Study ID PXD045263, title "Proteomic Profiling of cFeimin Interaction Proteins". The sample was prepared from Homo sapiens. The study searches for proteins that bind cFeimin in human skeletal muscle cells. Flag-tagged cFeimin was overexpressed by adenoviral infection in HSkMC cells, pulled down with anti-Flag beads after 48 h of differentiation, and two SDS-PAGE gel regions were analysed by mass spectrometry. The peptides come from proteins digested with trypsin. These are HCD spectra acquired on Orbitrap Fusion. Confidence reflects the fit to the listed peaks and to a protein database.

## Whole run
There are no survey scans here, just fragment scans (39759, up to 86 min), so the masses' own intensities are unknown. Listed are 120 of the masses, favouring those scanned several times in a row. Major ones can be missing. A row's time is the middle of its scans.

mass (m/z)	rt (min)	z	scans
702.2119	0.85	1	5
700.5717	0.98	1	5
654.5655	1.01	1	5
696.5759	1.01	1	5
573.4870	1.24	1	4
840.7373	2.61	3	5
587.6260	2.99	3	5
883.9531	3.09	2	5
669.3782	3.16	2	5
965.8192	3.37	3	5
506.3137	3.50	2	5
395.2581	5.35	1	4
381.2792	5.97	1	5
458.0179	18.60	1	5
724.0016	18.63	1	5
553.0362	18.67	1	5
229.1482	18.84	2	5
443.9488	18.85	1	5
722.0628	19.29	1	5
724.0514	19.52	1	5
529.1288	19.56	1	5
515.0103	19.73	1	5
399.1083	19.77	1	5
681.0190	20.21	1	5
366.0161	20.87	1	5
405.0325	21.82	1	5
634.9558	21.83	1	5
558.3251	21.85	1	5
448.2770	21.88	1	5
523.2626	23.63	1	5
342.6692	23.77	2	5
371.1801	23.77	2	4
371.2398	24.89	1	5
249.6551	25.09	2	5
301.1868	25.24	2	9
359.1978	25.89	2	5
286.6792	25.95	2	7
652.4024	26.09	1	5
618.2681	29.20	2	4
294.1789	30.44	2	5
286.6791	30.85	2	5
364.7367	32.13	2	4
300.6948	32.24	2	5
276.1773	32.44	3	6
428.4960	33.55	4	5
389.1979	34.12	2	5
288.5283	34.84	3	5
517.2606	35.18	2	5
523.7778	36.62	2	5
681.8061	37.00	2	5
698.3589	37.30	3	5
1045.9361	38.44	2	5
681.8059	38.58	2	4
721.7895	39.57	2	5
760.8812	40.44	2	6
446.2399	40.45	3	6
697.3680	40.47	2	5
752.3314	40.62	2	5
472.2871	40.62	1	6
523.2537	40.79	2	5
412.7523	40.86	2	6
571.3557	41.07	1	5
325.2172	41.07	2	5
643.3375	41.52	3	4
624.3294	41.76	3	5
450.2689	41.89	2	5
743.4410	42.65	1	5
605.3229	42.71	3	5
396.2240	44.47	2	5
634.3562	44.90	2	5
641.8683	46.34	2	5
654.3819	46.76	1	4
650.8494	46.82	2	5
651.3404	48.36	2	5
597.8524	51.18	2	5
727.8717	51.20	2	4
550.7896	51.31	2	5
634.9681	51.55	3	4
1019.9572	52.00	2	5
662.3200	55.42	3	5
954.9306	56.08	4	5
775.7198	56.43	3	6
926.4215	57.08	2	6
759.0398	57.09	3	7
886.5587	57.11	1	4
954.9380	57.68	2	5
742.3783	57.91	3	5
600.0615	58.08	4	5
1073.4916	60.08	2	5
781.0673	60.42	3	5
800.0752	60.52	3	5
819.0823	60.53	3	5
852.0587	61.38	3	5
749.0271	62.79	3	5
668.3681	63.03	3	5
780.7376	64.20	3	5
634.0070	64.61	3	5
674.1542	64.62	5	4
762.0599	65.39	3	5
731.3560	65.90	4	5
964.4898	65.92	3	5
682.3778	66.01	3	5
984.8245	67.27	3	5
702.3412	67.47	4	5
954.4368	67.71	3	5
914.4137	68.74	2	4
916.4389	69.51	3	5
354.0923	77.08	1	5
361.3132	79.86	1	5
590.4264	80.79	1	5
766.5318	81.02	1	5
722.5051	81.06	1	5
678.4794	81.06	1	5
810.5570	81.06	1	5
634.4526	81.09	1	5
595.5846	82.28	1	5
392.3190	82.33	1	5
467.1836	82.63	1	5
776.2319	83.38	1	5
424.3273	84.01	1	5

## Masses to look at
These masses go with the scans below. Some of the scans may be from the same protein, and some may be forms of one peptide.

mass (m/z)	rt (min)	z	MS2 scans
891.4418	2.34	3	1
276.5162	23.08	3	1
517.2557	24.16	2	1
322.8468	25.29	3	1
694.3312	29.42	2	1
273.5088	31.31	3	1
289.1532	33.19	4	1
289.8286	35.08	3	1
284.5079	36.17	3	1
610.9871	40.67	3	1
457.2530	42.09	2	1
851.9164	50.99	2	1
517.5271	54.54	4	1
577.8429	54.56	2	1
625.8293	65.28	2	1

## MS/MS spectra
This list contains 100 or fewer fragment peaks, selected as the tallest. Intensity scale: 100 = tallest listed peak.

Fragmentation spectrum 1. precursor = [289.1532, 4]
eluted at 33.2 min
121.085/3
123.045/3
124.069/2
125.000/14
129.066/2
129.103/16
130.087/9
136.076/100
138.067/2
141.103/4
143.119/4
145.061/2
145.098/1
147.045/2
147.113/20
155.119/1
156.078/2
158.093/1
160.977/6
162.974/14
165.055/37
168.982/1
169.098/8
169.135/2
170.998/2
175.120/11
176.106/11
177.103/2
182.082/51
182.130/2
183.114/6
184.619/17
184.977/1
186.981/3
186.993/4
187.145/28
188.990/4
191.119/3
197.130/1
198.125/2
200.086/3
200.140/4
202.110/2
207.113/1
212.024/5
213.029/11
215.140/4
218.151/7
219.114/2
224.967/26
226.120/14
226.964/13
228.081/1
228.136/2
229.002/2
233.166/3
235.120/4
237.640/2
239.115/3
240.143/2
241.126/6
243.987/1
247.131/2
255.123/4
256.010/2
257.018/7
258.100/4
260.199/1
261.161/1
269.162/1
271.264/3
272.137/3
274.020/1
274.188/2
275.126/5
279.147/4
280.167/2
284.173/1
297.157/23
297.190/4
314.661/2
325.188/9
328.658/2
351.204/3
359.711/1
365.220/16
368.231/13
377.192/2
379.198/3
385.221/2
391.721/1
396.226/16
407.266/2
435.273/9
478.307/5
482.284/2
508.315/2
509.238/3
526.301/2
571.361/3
Rank 1: HHPHFLTHK
Estimated confidence: good, 90%
Alternative assignments: none
Marked peaks:
129.103 → y1-H2O
130.087 → y1-NH3
138.067 → b2(2+)
147.113 → y1
247.131 → a2
255.123 → b4(2+)
275.126 → b2
284.173 → y2
328.658 → b5(2+)
385.221 → y3
391.721 → y6(2+)
509.238 → b4

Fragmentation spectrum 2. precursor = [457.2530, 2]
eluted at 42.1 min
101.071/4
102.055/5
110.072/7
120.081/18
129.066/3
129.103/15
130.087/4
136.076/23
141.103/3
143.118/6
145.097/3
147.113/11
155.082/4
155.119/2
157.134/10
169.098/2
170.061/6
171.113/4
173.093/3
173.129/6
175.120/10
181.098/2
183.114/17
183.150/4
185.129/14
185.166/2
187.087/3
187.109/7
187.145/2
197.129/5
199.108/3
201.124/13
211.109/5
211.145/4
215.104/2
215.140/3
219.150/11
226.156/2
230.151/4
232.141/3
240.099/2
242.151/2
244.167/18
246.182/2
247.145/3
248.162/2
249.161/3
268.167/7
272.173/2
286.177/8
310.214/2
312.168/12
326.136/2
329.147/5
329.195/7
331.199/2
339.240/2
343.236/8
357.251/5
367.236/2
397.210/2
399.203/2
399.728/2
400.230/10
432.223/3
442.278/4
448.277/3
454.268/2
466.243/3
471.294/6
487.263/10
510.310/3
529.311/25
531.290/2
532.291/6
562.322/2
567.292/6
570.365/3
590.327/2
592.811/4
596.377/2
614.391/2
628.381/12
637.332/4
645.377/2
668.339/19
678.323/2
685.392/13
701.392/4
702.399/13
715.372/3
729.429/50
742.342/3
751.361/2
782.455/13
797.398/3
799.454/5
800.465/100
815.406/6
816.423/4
Rank 1: EVDVNLPK
Estimated confidence: good, 90%
Alternative assignments: none
Marked peaks:
102.055 → a1
129.103 → y1-H2O
130.087 → y1-NH3
147.113 → y1
201.124 → a2
211.109 → b2-H2O
226.156 → y2-H2O
244.167 → y2
326.136 → b3-H2O
339.240 → y3-H2O
357.251 → y3
454.268 → y4-NH3
471.294 → y4
570.365 → y5
685.392 → y6

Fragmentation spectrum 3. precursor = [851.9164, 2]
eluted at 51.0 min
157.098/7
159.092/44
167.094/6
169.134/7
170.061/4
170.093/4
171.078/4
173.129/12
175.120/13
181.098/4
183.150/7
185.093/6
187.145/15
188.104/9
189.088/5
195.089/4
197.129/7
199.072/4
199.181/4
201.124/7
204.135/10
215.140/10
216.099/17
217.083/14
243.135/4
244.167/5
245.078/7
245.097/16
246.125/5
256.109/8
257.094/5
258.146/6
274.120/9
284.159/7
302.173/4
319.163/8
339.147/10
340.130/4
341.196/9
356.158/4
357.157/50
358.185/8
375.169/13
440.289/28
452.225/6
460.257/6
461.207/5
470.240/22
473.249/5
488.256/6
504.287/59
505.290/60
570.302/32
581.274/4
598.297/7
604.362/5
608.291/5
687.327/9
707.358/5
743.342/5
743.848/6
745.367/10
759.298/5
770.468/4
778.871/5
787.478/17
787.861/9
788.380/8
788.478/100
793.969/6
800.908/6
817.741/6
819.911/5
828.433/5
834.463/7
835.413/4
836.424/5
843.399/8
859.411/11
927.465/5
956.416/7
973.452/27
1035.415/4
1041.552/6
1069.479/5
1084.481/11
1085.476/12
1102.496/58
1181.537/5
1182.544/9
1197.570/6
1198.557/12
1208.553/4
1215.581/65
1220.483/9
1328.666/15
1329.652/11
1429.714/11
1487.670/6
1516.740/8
Rank 1: WSTIIENNFQEGHK
Estimated confidence: firm, 99%
Alternative assignments: none
Marked peaks:
159.092 → imm W
246.125 → a2
256.109 → b2-H2O
274.120 → b2
302.173 → internal STI
341.196 → y3
357.157 → b3-H2O
375.169 → b3
452.225 → y4-H2O
460.257 → a4
470.240 → y4
488.256 → b4
581.274 → y5-NH3
598.297 → y5
608.291 → y10(2+)
745.367 → y6
778.871 → b13(2+)
843.399 → prec-NH3(2+)
859.411 → y7
973.452 → y8
1084.481 → y9-H2O
1085.476 → y9-NH3
1102.496 → y9
1197.570 → y10-H2O
1198.557 → y10-NH3
1215.581 → y10
1328.666 → y11
1429.714 → y12
1516.740 → y13

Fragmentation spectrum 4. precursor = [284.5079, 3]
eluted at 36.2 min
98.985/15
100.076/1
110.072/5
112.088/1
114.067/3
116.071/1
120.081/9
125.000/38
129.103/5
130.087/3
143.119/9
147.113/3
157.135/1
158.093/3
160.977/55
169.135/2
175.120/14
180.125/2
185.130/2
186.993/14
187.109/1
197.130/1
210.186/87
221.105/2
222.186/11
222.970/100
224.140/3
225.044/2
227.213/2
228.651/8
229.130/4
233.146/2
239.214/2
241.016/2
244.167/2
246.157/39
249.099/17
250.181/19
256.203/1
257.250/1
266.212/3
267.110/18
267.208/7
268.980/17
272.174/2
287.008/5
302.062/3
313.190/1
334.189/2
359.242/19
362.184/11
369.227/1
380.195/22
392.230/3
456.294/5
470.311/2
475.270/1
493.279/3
Rank 1: EHLLLAR
Estimated confidence: good, 95%
Alternative assignments: none
Marked peaks:
110.072 → imm H
112.088 → imm R-NH3
158.093 → y1-NH3
175.120 → y1
180.125 → y3(2+)
229.130 → y2-NH3
246.157 → y2
249.099 → b2-H2O
267.110 → b2
359.242 → y3
362.184 → b3-H2O
380.195 → b3
475.270 → b4-H2O
493.279 → b4

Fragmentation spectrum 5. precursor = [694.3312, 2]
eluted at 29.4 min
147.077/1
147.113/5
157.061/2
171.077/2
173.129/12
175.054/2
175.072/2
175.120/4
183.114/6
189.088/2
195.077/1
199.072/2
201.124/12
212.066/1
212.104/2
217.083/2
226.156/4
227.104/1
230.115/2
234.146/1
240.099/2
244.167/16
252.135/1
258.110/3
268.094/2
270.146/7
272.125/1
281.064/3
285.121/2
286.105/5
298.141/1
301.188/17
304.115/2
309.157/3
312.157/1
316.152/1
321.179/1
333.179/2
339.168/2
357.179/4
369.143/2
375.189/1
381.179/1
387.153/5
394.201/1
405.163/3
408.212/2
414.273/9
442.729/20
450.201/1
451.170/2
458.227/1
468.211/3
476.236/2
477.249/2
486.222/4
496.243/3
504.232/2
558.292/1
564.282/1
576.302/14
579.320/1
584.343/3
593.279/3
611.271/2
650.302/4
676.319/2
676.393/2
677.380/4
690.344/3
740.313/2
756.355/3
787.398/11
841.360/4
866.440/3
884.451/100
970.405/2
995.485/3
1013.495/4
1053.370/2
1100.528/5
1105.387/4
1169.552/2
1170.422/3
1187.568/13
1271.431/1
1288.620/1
Rank 1: VTSSEPPNPASSSK
Estimated confidence: good, 90%
Alternative assignments: none
Marked peaks:
147.077 → internal SS-CO
147.113 → y1
157.061 → internal SS-H2O
171.077 → internal TS-H2O
173.129 → a2
175.072 → internal SS
183.114 → b2-H2O
189.088 → internal TS
199.072 → internal SE-H2O
201.124 → b2
212.104 → internal PN
217.083 → internal SE
227.104 → internal EP
234.146 → y2
270.146 → b3-H2O
286.105 → internal SSE-H2O
304.115 → internal SSE
309.157 → internal PPN
321.179 → y3
357.179 → b4-H2O
375.189 → b4
394.201 → y8(2+)
405.163 → internal TSSE
408.212 → y4
442.729 → y9(2+)
476.236 → a5
477.249 → internal PPNPA
486.222 → b5-H2O
504.232 → b5
558.292 → y6-H2O
564.282 → internal PPNPAS
576.302 → y6
690.344 → y7
787.398 → y8
866.440 → y9-H2O
884.451 → y9
995.485 → y10-H2O
1013.495 → y10
1100.528 → y11
1169.552 → y12-H2O
1187.568 → y12

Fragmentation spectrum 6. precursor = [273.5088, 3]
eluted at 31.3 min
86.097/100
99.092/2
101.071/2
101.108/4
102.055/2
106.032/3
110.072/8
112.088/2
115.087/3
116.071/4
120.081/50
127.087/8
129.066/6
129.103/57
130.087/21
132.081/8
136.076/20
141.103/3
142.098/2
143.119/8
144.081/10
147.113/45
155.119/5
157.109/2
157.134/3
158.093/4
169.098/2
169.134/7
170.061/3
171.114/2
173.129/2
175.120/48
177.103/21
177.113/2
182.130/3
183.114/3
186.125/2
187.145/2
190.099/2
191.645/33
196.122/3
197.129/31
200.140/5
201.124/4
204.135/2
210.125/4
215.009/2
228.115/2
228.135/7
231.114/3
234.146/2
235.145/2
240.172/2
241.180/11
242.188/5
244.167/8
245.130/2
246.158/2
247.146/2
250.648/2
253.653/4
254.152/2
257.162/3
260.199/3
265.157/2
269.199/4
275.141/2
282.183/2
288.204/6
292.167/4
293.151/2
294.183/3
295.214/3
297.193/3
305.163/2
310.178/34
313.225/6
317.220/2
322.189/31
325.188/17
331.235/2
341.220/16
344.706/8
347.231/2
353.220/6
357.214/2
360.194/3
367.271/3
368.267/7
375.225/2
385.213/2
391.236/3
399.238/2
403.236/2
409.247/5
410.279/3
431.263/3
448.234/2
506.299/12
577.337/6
Rank 1: IKAPVYK
Estimated confidence: firm, 99%
Alternative assignments: none
Marked peaks:
86.097 → imm L/I
101.108 → imm K
129.103 → y1-H2O
130.087 → y1-NH3
136.076 → imm Y
147.113 → y1
197.129 → b4-NH3(2+)
242.188 → b2
253.653 → y4(2+)
292.167 → y2-H2O
293.151 → y2-NH3
295.214 → b3-H2O
297.193 → internal KAP
310.178 → y2
313.225 → b3
344.706 → y6-NH3(2+)
353.220 → y6(2+)
360.194 → internal PVY
391.236 → y3-H2O
409.247 → y3
410.279 → b4
506.299 → y4
577.337 → y5

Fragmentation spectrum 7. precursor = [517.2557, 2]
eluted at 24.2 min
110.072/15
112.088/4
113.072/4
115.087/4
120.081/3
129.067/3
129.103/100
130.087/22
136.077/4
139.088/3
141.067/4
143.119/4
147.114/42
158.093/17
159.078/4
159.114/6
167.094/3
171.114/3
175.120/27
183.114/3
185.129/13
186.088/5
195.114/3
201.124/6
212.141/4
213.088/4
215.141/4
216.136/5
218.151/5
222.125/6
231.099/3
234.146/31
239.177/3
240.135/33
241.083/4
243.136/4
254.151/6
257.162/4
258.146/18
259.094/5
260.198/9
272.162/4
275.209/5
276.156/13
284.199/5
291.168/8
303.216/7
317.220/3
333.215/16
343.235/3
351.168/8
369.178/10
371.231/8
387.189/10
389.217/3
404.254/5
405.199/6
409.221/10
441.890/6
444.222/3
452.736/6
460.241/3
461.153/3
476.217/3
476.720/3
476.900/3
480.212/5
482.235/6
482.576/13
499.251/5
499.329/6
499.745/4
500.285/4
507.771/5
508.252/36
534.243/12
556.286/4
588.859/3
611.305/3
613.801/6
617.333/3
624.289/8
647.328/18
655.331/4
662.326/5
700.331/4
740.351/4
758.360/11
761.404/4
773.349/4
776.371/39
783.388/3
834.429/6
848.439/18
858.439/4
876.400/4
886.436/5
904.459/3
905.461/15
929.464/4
Rank 1: EKELEEEK
Estimated confidence: firm, 99%
Alternative assignments: none
Marked peaks:
129.103 → y1-H2O
130.087 → y1-NH3
147.114 → y1
240.135 → b2-H2O
258.146 → b2
276.156 → y2
369.178 → b3-H2O
371.231 → internal KEL
387.189 → b3
405.199 → y3
444.222 → y7-NH3(2+)
452.736 → y7(2+)
508.252 → prec-H2O(2+)
534.243 → y4
611.305 → b5-H2O
647.328 → y5
740.351 → b6-H2O
758.360 → b6
776.371 → y6
904.459 → y7

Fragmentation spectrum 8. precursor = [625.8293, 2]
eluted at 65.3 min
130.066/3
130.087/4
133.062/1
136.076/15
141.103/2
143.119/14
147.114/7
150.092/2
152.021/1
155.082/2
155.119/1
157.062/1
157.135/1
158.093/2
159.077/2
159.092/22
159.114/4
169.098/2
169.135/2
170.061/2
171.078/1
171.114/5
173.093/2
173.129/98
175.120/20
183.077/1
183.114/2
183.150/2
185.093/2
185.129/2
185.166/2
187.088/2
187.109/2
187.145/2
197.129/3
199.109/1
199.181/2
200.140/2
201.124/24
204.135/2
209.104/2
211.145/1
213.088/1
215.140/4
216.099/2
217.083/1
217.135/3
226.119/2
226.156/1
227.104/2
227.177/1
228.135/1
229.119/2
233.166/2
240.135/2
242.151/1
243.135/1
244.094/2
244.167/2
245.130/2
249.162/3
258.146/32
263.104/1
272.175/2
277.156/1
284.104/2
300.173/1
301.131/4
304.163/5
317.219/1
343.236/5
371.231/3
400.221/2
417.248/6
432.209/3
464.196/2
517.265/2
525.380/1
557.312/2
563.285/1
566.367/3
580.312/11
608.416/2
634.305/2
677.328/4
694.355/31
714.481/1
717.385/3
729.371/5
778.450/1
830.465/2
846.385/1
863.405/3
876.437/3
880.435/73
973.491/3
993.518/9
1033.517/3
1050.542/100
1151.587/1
Rank 1: SIGLWNYIER
Estimated confidence: firm, 99%
Alternative assignments: none
Marked peaks:
136.076 → imm Y
143.119 → internal IG-CO
158.093 → y1-NH3
159.092 → imm W
171.114 → internal IG
173.129 → a2
175.120 → y1
183.114 → b2-H2O
201.124 → b2
215.140 → internal IE-CO
240.135 → b3-H2O
243.135 → internal IE
249.162 → internal YI-CO
258.146 → b3
272.175 → internal LW-CO
277.156 → internal YI
300.173 → internal LW
301.131 → internal WN
304.163 → y2
343.236 → a4
371.231 → b4
400.221 → y3-NH3
417.248 → y3
432.209 → y6-NH3(2+)
464.196 → internal WNY
517.265 → y8-NH3(2+)
557.312 → b5
563.285 → y4-NH3
580.312 → y4
677.328 → y5-NH3
694.355 → y5
863.405 → y6-NH3
880.435 → y6
993.518 → y7
1033.517 → y8-NH3
1050.542 → y8

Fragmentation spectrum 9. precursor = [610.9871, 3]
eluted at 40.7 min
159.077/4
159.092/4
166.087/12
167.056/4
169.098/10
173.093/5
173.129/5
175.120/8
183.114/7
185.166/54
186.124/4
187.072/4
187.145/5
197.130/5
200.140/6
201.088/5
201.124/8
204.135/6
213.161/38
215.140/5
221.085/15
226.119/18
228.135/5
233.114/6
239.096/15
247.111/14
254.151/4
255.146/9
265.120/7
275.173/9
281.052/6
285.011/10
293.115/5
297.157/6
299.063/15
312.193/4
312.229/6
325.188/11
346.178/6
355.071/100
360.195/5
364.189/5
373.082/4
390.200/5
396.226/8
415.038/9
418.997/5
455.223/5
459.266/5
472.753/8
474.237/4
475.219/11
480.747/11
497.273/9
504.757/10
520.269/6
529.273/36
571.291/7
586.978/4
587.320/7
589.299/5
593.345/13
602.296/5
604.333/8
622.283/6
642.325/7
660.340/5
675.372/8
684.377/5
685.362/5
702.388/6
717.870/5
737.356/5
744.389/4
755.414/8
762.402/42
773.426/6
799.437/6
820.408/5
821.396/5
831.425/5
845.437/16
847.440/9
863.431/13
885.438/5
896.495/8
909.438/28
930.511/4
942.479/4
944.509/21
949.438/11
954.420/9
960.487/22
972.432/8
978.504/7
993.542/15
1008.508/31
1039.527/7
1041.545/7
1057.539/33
Rank 1: no reliable match

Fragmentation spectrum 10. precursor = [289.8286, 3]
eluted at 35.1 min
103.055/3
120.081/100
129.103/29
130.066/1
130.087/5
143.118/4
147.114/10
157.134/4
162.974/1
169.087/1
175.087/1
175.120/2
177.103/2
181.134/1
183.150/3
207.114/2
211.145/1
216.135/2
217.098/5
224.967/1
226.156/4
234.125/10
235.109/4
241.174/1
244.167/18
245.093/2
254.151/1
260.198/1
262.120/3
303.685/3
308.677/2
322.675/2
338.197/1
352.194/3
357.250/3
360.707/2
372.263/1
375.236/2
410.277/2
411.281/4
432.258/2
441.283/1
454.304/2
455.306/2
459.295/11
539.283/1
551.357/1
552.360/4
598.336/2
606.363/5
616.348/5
Rank 1: FNFSKPK
Estimated confidence: firm, 99%
Alternative assignments: none
Marked peaks:
120.081 → imm F
129.103 → y1-H2O
130.087 → y1-NH3
147.114 → y1
207.114 → internal FS-CO
216.135 → internal SK
217.098 → internal FS-H2O
226.156 → y2-H2O
234.125 → a2
235.109 → internal FS
244.167 → y2
245.093 → b2-NH3
262.120 → b2
303.685 → y5(2+)
352.194 → y6-NH3(2+)
360.707 → y6(2+)
372.263 → y3
441.283 → y4-H2O
459.295 → y4
606.363 → y5
Probable second peptide in the scan: ALKPPPIK, 3+, precursor 288.53. Ions: y2 260.198, y3 357.250, b4 410.277, y4 454.304, y5 551.357

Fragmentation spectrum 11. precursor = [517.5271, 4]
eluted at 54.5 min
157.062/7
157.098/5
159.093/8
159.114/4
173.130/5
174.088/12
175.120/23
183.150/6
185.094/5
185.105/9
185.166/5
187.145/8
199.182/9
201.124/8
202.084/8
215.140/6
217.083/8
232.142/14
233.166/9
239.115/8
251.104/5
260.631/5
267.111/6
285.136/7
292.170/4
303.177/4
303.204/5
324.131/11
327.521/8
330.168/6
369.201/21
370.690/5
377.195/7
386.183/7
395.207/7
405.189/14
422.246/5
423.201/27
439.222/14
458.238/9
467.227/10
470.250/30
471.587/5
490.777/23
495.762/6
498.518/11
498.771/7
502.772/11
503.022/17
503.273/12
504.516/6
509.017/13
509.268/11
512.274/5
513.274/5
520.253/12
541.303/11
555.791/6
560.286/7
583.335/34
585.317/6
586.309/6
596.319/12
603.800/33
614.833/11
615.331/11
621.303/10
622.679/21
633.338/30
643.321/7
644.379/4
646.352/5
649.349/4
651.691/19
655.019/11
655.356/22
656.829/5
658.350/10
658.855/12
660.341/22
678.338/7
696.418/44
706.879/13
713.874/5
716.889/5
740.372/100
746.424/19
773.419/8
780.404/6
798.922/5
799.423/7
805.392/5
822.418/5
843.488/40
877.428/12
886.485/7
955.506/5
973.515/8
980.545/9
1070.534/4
Rank 1: NSLRPSPSFTHFLLTHGR
Estimated confidence: firm, 99%
Alternative assignments: none
Marked peaks:
174.088 → a2
175.120 → y1
185.105 → y3(2+)
202.084 → b2
232.142 → y2
292.170 → y5(2+)
327.521 → y8(3+)
369.201 → y3
386.183 → internal FTH
422.246 → y7(2+)
470.250 → y4
471.587 → y12(3+)
490.777 → y8(2+)
513.274 → prec-NH3(4+)
541.303 → y9(2+)
583.335 → y5
614.833 → y10(2+)
615.331 → y10(2+)+i
622.679 → y16(3+)
649.349 → y11-H2O(2+)
651.691 → y17(3+)
655.356 → b6
658.350 → y11(2+)
658.855 → y11(2+)+i
696.418 → y6
706.879 → y12(2+)
798.922 → y14(2+)
799.423 → y14(2+)+i
822.418 → b8-NH3
843.488 → y7
980.545 → y8
1070.534 → b10-NH3

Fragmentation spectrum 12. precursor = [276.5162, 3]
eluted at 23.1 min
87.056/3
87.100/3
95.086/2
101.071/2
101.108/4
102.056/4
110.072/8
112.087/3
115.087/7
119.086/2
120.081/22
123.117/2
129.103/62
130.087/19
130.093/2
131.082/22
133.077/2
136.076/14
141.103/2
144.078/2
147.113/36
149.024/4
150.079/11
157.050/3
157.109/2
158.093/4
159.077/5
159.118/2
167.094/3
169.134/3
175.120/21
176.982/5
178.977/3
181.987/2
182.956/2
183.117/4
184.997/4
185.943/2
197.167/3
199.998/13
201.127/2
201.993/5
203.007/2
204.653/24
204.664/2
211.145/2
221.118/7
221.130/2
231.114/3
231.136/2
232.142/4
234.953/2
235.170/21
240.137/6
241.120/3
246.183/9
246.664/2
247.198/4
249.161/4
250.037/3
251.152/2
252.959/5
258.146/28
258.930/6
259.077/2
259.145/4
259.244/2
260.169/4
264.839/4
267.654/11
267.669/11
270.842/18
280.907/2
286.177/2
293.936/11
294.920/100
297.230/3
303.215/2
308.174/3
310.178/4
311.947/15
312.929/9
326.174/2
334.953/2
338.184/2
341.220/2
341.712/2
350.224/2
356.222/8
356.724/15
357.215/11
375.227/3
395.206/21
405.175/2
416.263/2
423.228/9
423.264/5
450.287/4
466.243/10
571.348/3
Rank 1: KKPVEVK
Estimated confidence: firm, 98%
Alternative assignments: none
Marked peaks:
101.108 → a1
102.056 → imm E
129.103 → b2(2+)
130.087 → y1-NH3
147.113 → y1
246.183 → y2
270.842 → prec-NH3(3+)
286.177 → y5(2+)
326.174 → internal PVE
341.220 → b6(2+)
341.712 → y6-NH3(2+)
350.224 → y6(2+)
357.215 → y3-H2O
375.227 → y3
571.348 → y5

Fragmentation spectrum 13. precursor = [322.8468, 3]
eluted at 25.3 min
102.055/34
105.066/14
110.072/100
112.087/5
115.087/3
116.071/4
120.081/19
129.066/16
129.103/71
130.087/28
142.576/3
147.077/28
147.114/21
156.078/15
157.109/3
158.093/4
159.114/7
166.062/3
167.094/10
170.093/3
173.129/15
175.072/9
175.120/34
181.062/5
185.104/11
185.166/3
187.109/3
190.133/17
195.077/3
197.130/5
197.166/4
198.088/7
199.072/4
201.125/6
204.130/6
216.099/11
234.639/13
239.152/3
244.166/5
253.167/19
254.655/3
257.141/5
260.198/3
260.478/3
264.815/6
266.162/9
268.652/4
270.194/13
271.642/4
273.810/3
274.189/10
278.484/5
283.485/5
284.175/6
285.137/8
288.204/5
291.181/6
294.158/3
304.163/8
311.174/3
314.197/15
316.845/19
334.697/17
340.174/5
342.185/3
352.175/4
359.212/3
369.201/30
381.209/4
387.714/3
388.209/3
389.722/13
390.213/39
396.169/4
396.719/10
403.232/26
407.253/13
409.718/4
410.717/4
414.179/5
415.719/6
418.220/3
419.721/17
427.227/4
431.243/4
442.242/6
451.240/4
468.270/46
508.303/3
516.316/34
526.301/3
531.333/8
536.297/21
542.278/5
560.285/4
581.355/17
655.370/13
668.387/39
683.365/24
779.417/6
Rank 1: LRHEFHK
Estimated confidence: firm, 99%
Alternative assignments: none
Marked peaks:
102.055 → imm E
110.072 → imm H
112.087 → imm R-NH3
120.081 → imm F
129.103 → y1-H2O
130.087 → y1-NH3
147.114 → y1
204.130 → b3(2+)
253.167 → b2-NH3
266.162 → y2-H2O
268.652 → b4(2+)
270.194 → b2
271.642 → y4-H2O(2+)
284.175 → y2
316.845 → prec-H2O(3+)
340.174 → y5-H2O(2+)
342.185 → b5(2+)
396.169 → internal HEF-H2O
407.253 → b3
410.717 → b6(2+)
414.179 → internal HEF
418.220 → y6-H2O(2+)
427.227 → y6(2+)
431.243 → y3
508.303 → a4
536.297 → b4
542.278 → y4-H2O
560.285 → y4
655.370 → a5
683.365 → b5

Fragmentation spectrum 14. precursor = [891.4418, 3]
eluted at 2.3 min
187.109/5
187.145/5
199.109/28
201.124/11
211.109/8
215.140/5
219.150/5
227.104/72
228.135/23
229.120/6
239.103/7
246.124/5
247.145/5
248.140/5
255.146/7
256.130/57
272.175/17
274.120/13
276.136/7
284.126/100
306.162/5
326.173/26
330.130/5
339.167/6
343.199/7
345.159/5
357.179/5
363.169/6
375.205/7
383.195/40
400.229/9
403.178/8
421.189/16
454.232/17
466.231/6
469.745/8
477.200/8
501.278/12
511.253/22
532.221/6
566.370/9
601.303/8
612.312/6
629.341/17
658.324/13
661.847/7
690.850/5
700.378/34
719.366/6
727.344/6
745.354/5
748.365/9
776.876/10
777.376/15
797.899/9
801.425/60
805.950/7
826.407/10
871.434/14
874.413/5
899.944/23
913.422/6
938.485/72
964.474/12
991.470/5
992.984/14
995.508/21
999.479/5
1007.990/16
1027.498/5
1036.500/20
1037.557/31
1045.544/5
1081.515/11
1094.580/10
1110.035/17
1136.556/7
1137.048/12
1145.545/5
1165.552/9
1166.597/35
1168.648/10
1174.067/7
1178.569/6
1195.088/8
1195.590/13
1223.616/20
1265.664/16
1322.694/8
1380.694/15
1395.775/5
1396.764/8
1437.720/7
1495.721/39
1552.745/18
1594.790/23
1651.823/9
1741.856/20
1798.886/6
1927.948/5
Rank 1: APEVNLNAPDVDVHGPDWNLKM[Oxidation]PK
Estimated confidence: tentative, 60%
Alternative assignments: none
Marked peaks:
511.253 → b5
601.303 → y10(2+)
719.366 → y12(2+)
727.344 → b14-H2O(2+)
776.876 → y13(2+)
777.376 → y13(2+)+i
826.407 → y14(2+)
1081.515 → y19(2+)
1437.720 → y12
1552.745 → y13
1651.823 → y14

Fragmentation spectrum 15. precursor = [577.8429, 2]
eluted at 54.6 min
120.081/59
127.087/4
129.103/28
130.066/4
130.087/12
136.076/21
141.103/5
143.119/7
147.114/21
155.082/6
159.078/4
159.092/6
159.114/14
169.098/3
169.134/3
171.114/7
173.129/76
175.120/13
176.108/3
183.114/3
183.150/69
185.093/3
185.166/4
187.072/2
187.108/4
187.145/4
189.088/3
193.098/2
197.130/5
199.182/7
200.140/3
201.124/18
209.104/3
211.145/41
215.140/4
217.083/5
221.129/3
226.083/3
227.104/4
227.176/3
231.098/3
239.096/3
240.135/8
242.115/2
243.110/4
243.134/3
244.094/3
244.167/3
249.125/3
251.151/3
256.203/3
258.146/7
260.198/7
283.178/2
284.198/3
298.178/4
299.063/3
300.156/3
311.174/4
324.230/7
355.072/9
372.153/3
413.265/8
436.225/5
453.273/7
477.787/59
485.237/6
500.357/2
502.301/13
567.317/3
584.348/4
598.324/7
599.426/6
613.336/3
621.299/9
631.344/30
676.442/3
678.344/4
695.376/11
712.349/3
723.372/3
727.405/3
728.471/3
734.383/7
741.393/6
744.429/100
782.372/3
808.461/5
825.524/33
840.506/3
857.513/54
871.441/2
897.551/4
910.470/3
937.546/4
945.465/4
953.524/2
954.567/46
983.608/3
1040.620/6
Rank 1: SLPLLENQIK
Estimated confidence: firm, 99%
Alternative assignments: none
Marked peaks:
129.103 → y1-H2O
130.087 → y1-NH3
147.114 → y1
173.129 → a2
183.114 → b2-H2O
183.150 → internal LP-CO
199.182 → internal LL-CO
201.124 → b2
211.145 → internal LP
215.140 → internal LE-CO
226.083 → internal EN-H2O
227.176 → internal LL
243.110 → internal NQ
243.134 → internal LE
244.094 → internal EN
260.198 → y2
298.178 → b3
324.230 → internal LPL
372.153 → internal ENQ
453.273 → internal PLLE
477.787 → y8(2+)
485.237 → internal LENQ
502.301 → y4
567.317 → internal PLLEN
613.336 → y5-H2O
631.344 → y5
695.376 → internal PLLENQ
727.405 → y6-NH3
744.429 → y6
857.513 → y7
937.546 → y8-NH3
954.567 → y8

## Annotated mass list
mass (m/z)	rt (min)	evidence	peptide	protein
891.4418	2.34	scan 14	APEVNLNAPDVDVHGPDWNLKM[Oxidation]PK (uncertain)	AHNAK, if the peptide is right
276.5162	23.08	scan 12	KKPVEVK	SSRP1
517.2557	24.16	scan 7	EKELEEEK	MX1
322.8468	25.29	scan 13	LRHEFHK	MX1
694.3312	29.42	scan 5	VTSSEPPNPASSSK	UBXN4
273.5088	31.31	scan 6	IKAPVYK	FARSB
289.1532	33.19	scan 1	HHPHFLTHK	MYO1C
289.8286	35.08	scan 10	FNFSKPK	AHNAK
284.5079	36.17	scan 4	EHLLLAR	TUFM
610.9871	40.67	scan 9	unknown	-
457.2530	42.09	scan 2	EVDVNLPK	AHNAK
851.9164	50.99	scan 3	WSTIIENNFQEGHK	MX1
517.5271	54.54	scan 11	NSLRPSPSFTHFLLTHGR	PTGS1
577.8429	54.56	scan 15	SLPLLENQIK	MX1
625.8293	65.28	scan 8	SIGLWNYIER	LAMA1

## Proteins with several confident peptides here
- Scans 2 and 10: 2 peptides of Neuroblast differentiation-associated protein AHNAK (AHNAK, Q09666). These scans cover residues 768-775 and 5717-5723 of its 5890 residues. Scan 14 may belong here too.
- Scans 3, 7, 13 and 15: 4 peptides of Interferon-induced GTP-binding protein Mx1 (MX1, P20591). These scans cover residues 338-347, 407-427 and 547-554 of its 662 residues.